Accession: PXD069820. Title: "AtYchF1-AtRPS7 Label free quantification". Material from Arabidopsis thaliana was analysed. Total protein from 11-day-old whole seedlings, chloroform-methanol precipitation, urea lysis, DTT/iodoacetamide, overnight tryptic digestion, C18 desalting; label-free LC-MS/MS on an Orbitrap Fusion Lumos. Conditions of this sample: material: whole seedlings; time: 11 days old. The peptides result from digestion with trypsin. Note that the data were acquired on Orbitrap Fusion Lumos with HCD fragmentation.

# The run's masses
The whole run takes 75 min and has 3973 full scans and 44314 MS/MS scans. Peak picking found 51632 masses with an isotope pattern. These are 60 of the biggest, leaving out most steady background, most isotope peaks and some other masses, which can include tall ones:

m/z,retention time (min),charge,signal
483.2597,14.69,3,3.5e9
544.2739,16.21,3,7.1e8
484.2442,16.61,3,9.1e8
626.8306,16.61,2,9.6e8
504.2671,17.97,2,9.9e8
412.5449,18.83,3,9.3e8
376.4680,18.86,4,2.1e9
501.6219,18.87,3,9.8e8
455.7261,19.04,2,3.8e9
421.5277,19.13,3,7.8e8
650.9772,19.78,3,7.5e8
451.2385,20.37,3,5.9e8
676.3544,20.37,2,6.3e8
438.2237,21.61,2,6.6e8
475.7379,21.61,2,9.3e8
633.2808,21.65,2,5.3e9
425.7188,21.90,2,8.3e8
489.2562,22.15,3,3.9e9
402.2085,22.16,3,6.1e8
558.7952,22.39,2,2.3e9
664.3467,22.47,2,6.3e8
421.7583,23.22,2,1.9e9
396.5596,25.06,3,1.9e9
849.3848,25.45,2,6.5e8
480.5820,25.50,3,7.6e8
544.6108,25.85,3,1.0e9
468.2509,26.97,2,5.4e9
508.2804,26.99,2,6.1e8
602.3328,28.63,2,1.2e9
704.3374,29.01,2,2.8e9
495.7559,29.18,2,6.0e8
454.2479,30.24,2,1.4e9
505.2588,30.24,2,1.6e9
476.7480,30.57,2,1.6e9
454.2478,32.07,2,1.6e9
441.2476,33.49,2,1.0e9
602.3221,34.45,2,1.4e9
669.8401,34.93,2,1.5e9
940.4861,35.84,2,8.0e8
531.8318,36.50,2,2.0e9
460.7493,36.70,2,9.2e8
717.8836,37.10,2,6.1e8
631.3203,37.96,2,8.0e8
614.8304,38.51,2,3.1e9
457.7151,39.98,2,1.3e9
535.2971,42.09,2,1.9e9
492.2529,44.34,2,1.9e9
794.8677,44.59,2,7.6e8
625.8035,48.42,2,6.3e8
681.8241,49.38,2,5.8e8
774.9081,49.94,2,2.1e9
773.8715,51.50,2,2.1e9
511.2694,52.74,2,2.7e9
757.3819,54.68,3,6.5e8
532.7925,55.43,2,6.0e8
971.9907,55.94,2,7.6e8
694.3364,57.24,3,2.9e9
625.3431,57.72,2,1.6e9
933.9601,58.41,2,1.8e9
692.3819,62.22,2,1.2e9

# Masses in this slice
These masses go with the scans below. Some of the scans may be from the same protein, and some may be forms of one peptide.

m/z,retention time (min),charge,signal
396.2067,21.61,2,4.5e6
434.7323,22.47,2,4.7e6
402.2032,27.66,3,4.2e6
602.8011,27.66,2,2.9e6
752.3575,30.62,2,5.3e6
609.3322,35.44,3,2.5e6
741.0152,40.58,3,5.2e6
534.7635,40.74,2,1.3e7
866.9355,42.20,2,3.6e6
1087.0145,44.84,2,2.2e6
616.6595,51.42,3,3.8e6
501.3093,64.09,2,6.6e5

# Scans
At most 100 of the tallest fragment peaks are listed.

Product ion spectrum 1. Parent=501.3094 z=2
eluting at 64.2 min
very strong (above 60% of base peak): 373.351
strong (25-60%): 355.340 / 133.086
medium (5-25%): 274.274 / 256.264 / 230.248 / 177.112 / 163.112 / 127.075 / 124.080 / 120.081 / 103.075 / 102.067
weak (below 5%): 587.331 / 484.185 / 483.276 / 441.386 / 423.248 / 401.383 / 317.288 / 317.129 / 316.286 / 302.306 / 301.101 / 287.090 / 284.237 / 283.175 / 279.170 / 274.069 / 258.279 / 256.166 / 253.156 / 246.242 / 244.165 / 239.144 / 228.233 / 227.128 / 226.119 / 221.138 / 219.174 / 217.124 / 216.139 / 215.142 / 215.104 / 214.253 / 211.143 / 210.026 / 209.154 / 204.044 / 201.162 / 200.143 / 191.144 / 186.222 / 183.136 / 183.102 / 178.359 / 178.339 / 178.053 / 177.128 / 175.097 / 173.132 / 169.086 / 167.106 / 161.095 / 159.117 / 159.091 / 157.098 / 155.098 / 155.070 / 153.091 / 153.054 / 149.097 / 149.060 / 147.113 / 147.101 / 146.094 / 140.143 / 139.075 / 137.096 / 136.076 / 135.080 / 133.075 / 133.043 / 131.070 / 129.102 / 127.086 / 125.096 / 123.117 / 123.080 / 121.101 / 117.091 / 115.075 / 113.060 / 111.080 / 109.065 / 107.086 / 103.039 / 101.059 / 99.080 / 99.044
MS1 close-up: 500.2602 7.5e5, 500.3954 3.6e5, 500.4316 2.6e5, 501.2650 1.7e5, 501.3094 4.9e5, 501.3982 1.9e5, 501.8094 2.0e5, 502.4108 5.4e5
Putative peptide: no peptide assigned

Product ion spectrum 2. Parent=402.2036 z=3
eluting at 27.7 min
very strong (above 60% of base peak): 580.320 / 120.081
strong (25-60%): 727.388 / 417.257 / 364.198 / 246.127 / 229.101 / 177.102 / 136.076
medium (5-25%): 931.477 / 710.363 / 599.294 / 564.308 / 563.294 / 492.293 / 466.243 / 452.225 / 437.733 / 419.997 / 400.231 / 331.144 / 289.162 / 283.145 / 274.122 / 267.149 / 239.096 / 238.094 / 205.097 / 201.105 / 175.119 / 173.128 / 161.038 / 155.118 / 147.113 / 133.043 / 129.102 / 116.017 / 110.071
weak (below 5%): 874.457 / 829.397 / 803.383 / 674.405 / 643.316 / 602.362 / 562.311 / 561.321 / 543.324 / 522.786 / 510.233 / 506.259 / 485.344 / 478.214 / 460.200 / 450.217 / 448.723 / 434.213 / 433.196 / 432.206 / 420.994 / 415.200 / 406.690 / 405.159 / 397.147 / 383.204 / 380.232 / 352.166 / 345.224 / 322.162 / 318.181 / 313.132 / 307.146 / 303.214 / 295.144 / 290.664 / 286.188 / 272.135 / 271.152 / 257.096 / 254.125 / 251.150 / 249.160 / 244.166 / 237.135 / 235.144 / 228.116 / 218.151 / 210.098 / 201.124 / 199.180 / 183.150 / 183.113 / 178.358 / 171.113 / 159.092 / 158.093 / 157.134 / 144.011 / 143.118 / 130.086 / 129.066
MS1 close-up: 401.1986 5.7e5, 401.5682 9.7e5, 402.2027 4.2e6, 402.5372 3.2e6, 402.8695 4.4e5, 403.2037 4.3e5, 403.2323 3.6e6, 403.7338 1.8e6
Putative peptide: C[+57.0215]LGFFYNRK [99%]
Protein: EP1-like glycoprotein 3 (At1g78850, Q9ZVA4) (or a close relative)
Assigned peaks: 147.113 is y1 | 303.214 is y2 | 417.257 is y3 | 580.320 is y4 | 290.664 is y4++ | 727.388 is y5 | 364.198 is y5++ | 874.457 is y6 | 437.733 is y6++ | 931.477 is y7 | 466.243 is y7++ | 522.786 is y8++ | 274.122 is b2 | 331.144 is b3 | 478.214 is b4 | 129.102 is y1-H2O | 130.086 is y1-NH3 | 286.188 is y2-NH3 | 400.231 is y3-NH3 | 562.311 is y4-H2O | 563.294 is y4-NH3 | 710.363 is y5-NH3 | 313.132 is b3-H2O | 460.200 is b4-H2O | 133.043 is a1 | 246.127 is a2 | 450.217 is a4 | 143.118 is internal LG-CO | 171.113 is internal LG | 177.102 is internal GF-CO | 205.097 is internal GF | 267.149 is internal FF-CO | 271.152 is internal NR | 295.144 is internal FF | 318.181 is internal LGF | 352.166 is internal GFF | 434.213 is internal YNR | 120.081 is imm F | 136.076 is imm Y

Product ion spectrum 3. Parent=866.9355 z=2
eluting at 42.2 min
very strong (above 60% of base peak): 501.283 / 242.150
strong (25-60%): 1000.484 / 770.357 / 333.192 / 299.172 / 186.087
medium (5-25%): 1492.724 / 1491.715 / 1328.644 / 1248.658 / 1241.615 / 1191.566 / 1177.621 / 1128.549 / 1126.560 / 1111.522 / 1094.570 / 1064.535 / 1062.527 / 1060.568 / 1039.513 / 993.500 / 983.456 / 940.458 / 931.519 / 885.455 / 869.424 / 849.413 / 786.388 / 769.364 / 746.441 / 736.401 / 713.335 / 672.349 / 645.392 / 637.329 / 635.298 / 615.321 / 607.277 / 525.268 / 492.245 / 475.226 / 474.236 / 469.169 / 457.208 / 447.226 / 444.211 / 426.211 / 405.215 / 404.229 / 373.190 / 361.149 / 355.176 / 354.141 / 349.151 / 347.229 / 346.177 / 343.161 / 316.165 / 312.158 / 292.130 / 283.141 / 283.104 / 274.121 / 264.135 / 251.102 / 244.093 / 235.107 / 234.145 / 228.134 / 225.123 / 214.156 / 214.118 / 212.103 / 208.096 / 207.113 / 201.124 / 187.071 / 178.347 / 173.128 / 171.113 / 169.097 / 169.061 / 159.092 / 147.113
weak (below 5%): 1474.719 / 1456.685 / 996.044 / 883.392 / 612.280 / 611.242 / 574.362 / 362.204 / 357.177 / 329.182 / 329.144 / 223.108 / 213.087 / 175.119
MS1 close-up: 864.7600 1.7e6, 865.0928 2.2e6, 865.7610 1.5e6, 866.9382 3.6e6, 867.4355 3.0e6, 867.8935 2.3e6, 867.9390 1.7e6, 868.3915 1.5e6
Putative peptide: LQYSLQDVNGNPAWK [99%]
Protein: Pyridoxine/pyridoxamine 5'-phosphate oxidase 1, chloroplastic (PPOX1, Q9LTX3)
Assigned peaks: 147.113 is y1 | 333.192 is y2 | 404.229 is y3 | 501.283 is y4 | 615.321 is y5 | 672.349 is y6 | 786.388 is y7 | 885.455 is y8 | 1000.484 is y9 | 1128.549 is y10 | 1241.615 is y11 | 1328.644 is y12 | 1491.715 is y13 | 242.150 is b2 | 405.215 is b3 | 492.245 is b4 | 316.165 is y2-NH3 | 769.364 is y7-NH3 | 983.456 is y9-NH3 | 1111.522 is y10-NH3 | 225.123 is b2-NH3 | 474.236 is b4-H2O | 475.226 is b4-NH3 | 214.156 is a2 | 169.097 is internal PA | 173.128 is internal SL-CO | 201.124 is internal SL | 212.103 is internal NP | 214.118 is internal VN | 223.108 is internal YS-CO | 244.093 is internal QD | 251.102 is internal YS | 264.135 is internal QY-CO | 283.141 is internal NPA | 292.130 is internal QY | 329.144 is internal DVN | 329.182 is internal SLQ | 343.161 is internal QDV | 355.176 is internal PAW | 357.177 is internal LQD | 444.211 is internal SLQD | 159.092 is imm W | 1492.724 is y13 isotope

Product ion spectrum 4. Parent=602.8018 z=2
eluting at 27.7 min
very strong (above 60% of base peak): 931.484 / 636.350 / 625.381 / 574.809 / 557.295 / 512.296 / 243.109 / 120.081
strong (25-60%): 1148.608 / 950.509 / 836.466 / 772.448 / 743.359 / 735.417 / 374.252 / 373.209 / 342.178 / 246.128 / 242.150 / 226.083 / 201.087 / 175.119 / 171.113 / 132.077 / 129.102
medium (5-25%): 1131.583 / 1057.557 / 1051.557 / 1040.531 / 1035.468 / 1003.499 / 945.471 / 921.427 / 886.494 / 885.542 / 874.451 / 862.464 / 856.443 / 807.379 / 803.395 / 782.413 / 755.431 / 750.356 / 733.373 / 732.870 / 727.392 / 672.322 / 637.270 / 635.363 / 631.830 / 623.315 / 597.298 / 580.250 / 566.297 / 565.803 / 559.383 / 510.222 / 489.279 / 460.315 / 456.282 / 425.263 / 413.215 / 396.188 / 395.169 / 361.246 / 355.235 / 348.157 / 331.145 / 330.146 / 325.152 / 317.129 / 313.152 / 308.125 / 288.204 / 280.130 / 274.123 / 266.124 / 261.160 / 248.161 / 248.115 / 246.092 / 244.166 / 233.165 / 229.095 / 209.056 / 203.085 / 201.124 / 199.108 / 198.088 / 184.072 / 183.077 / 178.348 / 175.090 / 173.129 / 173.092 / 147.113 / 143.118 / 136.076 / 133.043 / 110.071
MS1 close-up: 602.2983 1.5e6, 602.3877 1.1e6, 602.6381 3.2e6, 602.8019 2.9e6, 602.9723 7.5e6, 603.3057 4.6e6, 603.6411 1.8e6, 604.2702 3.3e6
The same neutral mass as scan 2, at another charge and at about the same time. The peaks in common include that scan's b2, b3, y1, y5, y6 and y7.
Putative peptide: C[+57.0215]LGFFYNRK [90%]
Protein: EP1-like glycoprotein 3 (At1g78850, Q9ZVA4) (or a close relative)
Assigned peaks: 147.113 is y1 | 727.392 is y5 | 874.451 is y6 | 931.484 is y7 | 274.123 is b2 | 331.145 is b3 | 129.102 is y1-H2O | 133.043 is a1 | 246.128 is a2 | 120.081 is imm F | 136.076 is imm Y
Another precursor seems to contribute: GAHEGQGLGNNFLSHIR (3+, m/z 602.97): 175.119 is y1 | 266.124 is b3 | 288.204 is y2 | 395.169 is b4 | 425.263 is y3 | 512.296 is y4 | 580.250 is b6 | 625.381 is y5 | 637.270 is b7 | 750.356 is b8 | 772.448 is y6 | 807.379 is b9 | 886.494 is y7 | 1035.468 is b11 | 1057.557 is y9

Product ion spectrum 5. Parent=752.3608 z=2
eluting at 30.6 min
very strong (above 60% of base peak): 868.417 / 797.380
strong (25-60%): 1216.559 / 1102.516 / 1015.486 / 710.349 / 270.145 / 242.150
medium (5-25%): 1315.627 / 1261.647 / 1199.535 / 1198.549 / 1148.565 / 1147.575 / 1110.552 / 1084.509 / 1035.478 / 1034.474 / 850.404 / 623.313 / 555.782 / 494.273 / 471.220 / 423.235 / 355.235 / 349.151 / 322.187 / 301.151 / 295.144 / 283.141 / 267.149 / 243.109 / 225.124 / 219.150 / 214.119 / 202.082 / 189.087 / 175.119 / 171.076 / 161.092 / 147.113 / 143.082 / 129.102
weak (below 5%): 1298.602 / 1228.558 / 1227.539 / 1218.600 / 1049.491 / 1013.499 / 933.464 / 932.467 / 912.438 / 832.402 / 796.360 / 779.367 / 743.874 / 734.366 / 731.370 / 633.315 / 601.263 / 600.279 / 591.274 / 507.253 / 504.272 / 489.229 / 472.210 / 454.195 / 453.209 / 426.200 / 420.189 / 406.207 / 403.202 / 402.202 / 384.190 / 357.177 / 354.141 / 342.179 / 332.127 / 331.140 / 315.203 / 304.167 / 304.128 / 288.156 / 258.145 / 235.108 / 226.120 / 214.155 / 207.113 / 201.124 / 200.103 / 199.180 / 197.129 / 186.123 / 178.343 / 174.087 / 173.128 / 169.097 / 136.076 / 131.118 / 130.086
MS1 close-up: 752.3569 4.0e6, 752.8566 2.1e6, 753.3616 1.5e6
Putative peptide: STVNSFASSEATFR [99%]
Protein: Peroxidase 16 (PER16, Q96518)
Assigned peaks: 175.119 is y1 | 322.187 is y2 | 423.235 is y3 | 494.273 is y4 | 623.313 is y5 | 710.349 is y6 | 797.380 is y7 | 868.417 is y8 | 1015.486 is y9 | 1102.516 is y10 | 1216.559 is y11 | 1315.627 is y12 | 189.087 is b2 | 288.156 is b3 | 402.202 is b4 | 489.229 is b5 | 406.207 is y3-NH3 | 779.367 is y7-H2O | 850.404 is y8-H2O | 426.200 is y8-NH3++ | 1084.509 is y10-H2O | 1198.549 is y11-H2O | 1199.535 is y11-NH3 | 1298.602 is y12-NH3 | 171.076 is b2-H2O | 270.145 is b3-H2O | 384.190 is b4-H2O | 471.220 is b5-H2O | 161.092 is a2 | 173.128 is internal TV-CO | 174.087 is internal NS-CO | 186.123 is internal VN-CO | 201.124 is internal TV | 202.082 is internal NS | 207.113 is internal SF-CO | 214.119 is internal VN | 235.108 is internal SF | 283.141 is internal VNS-H2O | 301.151 is internal VNS | 331.140 is internal NSF-H2O | 349.151 is internal NSF | 420.189 is internal NSFA

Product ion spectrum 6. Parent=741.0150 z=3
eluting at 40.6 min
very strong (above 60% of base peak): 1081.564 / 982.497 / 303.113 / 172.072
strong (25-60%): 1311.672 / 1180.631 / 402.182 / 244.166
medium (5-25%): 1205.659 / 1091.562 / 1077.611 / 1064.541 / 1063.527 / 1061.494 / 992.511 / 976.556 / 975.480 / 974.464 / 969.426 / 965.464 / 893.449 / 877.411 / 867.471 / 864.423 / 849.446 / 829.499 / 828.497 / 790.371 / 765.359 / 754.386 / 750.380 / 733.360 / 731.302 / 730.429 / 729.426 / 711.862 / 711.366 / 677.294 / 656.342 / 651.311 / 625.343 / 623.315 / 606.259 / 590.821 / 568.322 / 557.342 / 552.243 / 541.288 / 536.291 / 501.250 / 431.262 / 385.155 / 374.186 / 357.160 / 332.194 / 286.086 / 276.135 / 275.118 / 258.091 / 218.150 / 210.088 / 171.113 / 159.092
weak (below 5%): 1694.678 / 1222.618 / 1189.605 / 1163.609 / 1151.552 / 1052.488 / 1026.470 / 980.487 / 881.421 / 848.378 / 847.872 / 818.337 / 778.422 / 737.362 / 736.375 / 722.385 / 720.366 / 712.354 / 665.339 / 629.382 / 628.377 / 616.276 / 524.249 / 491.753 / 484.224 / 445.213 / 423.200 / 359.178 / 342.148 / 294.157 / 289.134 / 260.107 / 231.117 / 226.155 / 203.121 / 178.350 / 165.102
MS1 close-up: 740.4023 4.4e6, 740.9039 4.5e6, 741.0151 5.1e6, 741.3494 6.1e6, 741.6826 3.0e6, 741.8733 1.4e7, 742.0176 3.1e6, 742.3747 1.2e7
Putative peptide: GLLGWDETC[+57.0215]KSPSLASC[+57.0215]DPK [90%]
Protein: EP1-like glycoprotein 3 (At1g78850, Q9ZVA4)
Assigned peaks: 244.166 is y2 | 606.259 is y5 | 677.294 is y6 | 790.371 is y7 | 877.411 is y8 | 974.464 is y9 | 1061.494 is y10 | 1189.605 is y11 | 847.872 is y15++ | 969.426 is y17++ | 171.113 is b2 | 226.155 is y2-H2O | 159.092 is imm W | 848.378 is y15++ isotope
Another precursor seems to contribute: FQQTFVTAPATLR (2+, m/z 740.40): 276.135 is b2 | 557.342 is y5 | 628.377 is y6 | 729.426 is y7 | 828.497 is y8 | 1091.562 is b10

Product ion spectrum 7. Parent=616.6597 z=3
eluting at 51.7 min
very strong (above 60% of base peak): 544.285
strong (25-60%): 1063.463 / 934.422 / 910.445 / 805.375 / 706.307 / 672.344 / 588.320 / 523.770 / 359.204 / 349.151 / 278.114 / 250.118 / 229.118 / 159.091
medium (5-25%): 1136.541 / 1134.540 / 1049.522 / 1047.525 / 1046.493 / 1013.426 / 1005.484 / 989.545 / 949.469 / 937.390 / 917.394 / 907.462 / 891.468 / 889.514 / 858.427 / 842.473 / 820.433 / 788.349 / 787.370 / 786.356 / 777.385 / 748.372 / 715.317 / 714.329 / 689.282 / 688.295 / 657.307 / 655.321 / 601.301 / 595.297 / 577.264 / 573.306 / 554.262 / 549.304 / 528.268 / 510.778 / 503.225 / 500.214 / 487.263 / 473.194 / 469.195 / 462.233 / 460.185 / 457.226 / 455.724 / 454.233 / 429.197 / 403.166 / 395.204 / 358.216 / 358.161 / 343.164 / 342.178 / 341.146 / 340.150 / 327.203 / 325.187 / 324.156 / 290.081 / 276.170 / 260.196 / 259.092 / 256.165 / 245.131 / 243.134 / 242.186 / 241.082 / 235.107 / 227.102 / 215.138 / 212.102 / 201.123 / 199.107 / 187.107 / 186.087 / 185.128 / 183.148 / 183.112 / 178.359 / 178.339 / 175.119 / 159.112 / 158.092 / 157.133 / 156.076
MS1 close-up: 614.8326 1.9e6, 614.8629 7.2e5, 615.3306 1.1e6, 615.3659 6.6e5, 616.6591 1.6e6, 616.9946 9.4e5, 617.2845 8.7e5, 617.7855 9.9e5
Putative peptide: LKPNLFEFWQGQPSR isolated at M+1 [99%]
Protein: Pyridoxine/pyridoxamine 5'-phosphate oxidase 1, chloroplastic (PPOX1, Q9LTX3)
Assigned peaks: 175.119 is y1 | 359.204 is y3 | 487.263 is y4 | 544.285 is y5 | 672.344 is y6 | 858.427 is y7 | 1005.484 is y8 | 1134.540 is y9 | 242.186 is b2 | 842.473 is b7 | 989.545 is b8 | 588.320 is b9++ | 158.092 is y1-NH3 | 342.178 is y3-NH3 | 655.321 is y6-NH3 | 325.187 is internal PNL | 601.301 is internal PNLFE | 748.372 is internal PNLFEF | 159.091 is imm W

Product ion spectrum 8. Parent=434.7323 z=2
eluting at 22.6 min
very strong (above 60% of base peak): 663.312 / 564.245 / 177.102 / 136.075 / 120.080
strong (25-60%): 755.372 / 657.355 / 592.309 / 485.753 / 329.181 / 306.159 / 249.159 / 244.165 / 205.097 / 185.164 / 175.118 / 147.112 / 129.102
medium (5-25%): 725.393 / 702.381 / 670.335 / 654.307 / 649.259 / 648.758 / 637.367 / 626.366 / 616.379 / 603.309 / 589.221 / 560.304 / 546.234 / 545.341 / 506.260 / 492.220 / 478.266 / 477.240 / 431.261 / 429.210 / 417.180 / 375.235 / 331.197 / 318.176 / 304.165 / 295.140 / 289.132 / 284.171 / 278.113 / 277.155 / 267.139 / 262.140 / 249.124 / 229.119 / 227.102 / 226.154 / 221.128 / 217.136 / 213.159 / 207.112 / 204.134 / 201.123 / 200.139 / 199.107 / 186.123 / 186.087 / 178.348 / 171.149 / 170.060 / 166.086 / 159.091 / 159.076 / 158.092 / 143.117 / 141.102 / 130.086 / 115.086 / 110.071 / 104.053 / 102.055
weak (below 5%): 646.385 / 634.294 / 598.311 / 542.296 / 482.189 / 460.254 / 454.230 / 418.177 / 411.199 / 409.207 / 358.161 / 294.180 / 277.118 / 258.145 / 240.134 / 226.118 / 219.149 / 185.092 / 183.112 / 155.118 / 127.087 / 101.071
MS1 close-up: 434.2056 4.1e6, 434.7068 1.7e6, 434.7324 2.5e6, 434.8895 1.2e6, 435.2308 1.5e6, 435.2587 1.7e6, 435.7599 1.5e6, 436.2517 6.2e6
Putative peptide: IYNFSPK [99%]
Protein: Peroxidase 16 (PER16, Q96518) (or a close relative)
Assigned peaks: 147.112 is y1 | 244.165 is y2 | 331.197 is y3 | 478.266 is y4 | 592.309 is y5 | 755.372 is y6 | 277.155 is b2 | 129.102 is y1-H2O | 130.086 is y1-NH3 | 226.154 is y2-H2O | 460.254 is y4-H2O | 249.159 is a2 | 120.080 is imm F | 136.075 is imm Y
Another precursor seems to contribute: VLPELNGK (2+, m/z 435.26): 204.134 is y2 | 213.159 is b2 | 318.176 is y3 | 431.261 is y4 | 560.304 is y5 | 657.355 is y6

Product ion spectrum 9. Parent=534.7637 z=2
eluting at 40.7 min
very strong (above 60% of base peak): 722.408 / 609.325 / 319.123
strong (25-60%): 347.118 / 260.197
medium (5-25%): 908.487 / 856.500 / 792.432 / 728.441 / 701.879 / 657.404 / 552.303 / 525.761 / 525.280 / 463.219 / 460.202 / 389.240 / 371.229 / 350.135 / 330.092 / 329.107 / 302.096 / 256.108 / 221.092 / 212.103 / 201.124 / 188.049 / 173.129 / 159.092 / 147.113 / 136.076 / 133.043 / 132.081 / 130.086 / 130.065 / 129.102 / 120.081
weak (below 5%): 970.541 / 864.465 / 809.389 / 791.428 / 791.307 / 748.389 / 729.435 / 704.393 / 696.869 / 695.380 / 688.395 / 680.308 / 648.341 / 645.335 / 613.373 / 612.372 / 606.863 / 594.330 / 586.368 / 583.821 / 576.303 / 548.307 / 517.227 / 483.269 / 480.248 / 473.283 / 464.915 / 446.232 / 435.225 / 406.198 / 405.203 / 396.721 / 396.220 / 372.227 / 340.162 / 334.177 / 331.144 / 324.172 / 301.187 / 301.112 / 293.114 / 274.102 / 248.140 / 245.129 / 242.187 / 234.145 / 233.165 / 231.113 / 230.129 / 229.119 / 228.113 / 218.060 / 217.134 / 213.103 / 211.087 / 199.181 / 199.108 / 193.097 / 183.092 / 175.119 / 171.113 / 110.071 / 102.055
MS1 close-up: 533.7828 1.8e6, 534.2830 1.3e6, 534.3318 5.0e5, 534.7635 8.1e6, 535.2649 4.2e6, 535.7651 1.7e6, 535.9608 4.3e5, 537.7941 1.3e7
Putative peptide: C[+57.0215]WLGYELK [99%]
Protein: EP1-like glycoprotein 3 (At1g78850, Q9ZVA4) (or a close relative)
Assigned peaks: 147.113 is y1 | 260.197 is y2 | 389.240 is y3 | 552.303 is y4 | 609.325 is y5 | 722.408 is y6 | 908.487 is y7 | 347.118 is b2 | 460.202 is b3 | 517.227 is b4 | 129.102 is y1-H2O | 130.086 is y1-NH3 | 242.187 is y2-H2O | 371.229 is y3-H2O | 704.393 is y6-H2O | 446.232 is y7-NH3++ | 329.107 is b2-H2O | 133.043 is a1 | 319.123 is a2 | 525.761 is precursor-H2O++ | 171.113 is internal LG | 193.097 is internal GY-CO | 221.092 is internal GY | 293.114 is internal YE | 334.177 is internal LGY | 350.135 is internal GYE | 406.198 is internal YEL | 463.219 is internal LGYE | 102.055 is imm E | 136.076 is imm Y | 159.092 is imm W

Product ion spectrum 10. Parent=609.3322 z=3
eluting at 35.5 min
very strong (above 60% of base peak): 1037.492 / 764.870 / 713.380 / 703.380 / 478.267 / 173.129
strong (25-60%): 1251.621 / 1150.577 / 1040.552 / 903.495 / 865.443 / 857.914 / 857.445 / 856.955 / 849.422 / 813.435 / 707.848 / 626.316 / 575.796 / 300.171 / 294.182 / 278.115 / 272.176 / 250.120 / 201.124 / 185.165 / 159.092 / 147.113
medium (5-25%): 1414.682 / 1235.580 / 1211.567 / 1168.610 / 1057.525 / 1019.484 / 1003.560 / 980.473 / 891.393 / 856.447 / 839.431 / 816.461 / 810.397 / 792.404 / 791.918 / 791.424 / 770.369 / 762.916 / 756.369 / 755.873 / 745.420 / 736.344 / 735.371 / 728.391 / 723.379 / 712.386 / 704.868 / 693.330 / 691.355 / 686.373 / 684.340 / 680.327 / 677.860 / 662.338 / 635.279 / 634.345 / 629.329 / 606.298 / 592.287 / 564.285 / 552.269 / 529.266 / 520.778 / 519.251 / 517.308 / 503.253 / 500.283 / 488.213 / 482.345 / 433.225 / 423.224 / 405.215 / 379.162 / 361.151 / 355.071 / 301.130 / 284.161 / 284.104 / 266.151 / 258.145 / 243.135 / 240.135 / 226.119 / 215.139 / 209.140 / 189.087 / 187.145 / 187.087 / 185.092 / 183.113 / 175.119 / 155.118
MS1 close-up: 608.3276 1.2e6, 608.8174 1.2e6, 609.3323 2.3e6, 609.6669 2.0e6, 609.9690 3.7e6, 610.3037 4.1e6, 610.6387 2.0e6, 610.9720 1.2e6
Putative peptide: LSTVASVQHSLPQPSFK [99%]
Protein: Peroxidase 16 (PER16, Q96518)
Assigned peaks: 147.113 is y1 | 294.182 is y2 | 478.267 is y4 | 703.380 is y6 | 816.461 is y7 | 903.495 is y8 | 1040.552 is y9 | 520.778 is y9++ | 1168.610 is y10 | 634.345 is y11++ | 677.860 is y12++ | 713.380 is y13++ | 762.916 is y14++ | 813.435 is y15++ | 856.955 is y16++ | 201.124 is b2 | 704.868 is y13-NH3++ | 183.113 is b2-H2O | 284.161 is b3-H2O | 173.129 is a2 | 240.135 is internal VAS-H2O | 258.145 is internal VAS
Another precursor seems to contribute: IWNYTLGDGKQEEFK (3+, m/z 609.97): 300.171 is b2 | 423.224 is y3 | 552.269 is y4 | 680.327 is y5 | 865.443 is y7 | 980.473 is y8 | 1037.492 is y9 | 1150.577 is y10 | 1251.621 is y11 | 1414.682 is y12

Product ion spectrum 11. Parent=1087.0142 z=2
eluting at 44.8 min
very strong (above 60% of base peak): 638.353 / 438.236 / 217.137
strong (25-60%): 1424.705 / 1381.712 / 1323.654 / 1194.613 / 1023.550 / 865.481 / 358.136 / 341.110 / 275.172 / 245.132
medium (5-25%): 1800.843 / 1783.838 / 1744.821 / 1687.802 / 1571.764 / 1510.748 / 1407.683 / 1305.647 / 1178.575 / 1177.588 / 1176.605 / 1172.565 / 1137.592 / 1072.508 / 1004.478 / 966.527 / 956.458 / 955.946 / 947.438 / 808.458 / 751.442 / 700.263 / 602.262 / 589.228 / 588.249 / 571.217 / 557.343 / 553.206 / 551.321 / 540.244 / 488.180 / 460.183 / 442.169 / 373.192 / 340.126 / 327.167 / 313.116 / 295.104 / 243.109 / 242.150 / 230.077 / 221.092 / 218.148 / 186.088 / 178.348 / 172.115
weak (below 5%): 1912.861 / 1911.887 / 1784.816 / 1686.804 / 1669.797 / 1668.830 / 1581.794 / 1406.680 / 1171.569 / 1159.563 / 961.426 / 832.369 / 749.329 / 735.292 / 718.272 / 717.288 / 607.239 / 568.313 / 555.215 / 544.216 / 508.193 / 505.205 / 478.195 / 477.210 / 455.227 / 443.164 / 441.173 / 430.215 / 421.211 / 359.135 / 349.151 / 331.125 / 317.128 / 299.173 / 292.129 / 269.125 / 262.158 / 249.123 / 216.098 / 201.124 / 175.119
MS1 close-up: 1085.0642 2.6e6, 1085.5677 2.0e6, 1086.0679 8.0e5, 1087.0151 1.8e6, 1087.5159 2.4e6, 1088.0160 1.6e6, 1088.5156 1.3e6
Putative peptide: TNDSSSAEPLVGGETVFYGSR [90%]
Protein: Fe2OG dioxygenase domain-containing protein (At5g51880, A0A178UU40)
Assigned peaks: 175.119 is y1 | 1072.508 is y10 | 1171.569 is y11 | 1381.712 is y13 | 1510.748 is y14 | 1581.794 is y15 | 1668.830 is y16 | 216.098 is b2 | 331.125 is b3 | 313.116 is b3-H2O | 1172.565 is y11 isotope

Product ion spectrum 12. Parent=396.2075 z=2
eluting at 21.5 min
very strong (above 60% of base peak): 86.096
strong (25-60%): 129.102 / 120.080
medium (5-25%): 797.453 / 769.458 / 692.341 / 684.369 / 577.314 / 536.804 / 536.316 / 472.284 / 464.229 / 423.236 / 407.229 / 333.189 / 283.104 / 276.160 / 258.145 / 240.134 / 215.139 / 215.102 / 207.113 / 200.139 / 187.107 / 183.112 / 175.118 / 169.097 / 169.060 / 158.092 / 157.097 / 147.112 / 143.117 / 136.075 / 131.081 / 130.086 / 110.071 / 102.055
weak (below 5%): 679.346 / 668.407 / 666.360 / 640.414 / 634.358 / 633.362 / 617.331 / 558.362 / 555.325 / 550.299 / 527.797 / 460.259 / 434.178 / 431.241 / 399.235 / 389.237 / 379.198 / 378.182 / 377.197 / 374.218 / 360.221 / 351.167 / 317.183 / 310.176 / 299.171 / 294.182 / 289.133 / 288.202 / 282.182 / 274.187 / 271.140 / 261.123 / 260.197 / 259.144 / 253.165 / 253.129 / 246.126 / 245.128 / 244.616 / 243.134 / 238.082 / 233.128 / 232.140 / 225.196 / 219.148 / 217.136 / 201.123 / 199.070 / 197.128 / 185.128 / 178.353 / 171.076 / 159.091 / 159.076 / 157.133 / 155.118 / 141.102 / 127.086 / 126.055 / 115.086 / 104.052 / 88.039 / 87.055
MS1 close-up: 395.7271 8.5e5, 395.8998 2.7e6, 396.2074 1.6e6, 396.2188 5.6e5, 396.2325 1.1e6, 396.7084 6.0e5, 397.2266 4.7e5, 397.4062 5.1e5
Putative peptide: VDISAMR [98%]
Protein: Pyridoxine/pyridoxamine 5'-phosphate oxidase 1, chloroplastic (PPOX1, Q9LTX3)
Assigned peaks: 175.118 is y1 | 377.197 is y3 | 464.229 is y4 | 577.314 is y5 | 692.341 is y6 | 215.102 is b2 | 158.092 is y1-NH3 | 289.133 is y2-NH3 | 310.176 is b3-H2O | 187.107 is a2 | 86.096 is imm L/I | 88.039 is imm D | 104.052 is imm M

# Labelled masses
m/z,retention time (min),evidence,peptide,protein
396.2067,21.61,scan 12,VDISAMR,PPOX1
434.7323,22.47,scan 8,IYNFSPK,PER16 (or a close relative)
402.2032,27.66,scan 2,C[+57.0215]LGFFYNRK,At1g78850 (or a close relative)
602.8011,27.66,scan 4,C[+57.0215]LGFFYNRK,At1g78850 (or a close relative)
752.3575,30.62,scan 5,STVNSFASSEATFR,PER16
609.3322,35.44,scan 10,LSTVASVQHSLPQPSFK,PER16
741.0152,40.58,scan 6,GLLGWDETC[+57.0215]KSPSLASC[+57.0215]DPK,At1g78850
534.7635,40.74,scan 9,C[+57.0215]WLGYELK,At1g78850 (or a close relative)
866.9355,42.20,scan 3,LQYSLQDVNGNPAWK,PPOX1
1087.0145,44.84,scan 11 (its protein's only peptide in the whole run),TNDSSSAEPLVGGETVFYGSR,Fe2OG dioxygenase domain-containing protein (A0A178UU40) (rests on one peptide)
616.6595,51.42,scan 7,LKPNLFEFWQGQPSR isolated at M+1,PPOX1
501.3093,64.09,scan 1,unknown,-

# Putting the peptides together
- Scans 2, 4, 6 and 9: 3 peptides of EP1-like glycoprotein 3 (At1g78850, Q9ZVA4). These scans cover residues 340-359, 397-405 and 409-416 of its 441 residues. 2 of the peptides could also come from a close relative.
- Scans 3, 7 and 12: 3 peptides of Pyridoxine/pyridoxamine 5'-phosphate oxidase 1, chloroplastic (PPOX1, Q9LTX3). These scans cover residues 315-321, 491-505 and 510-524 of its 530 residues.
- Scans 5, 8 and 10: 3 peptides of Peroxidase 16 (PER16, Q96518). These scans cover residues 150-166, 205-211 and 279-292 of its 323 residues. 1 of the peptides could also come from a close relative.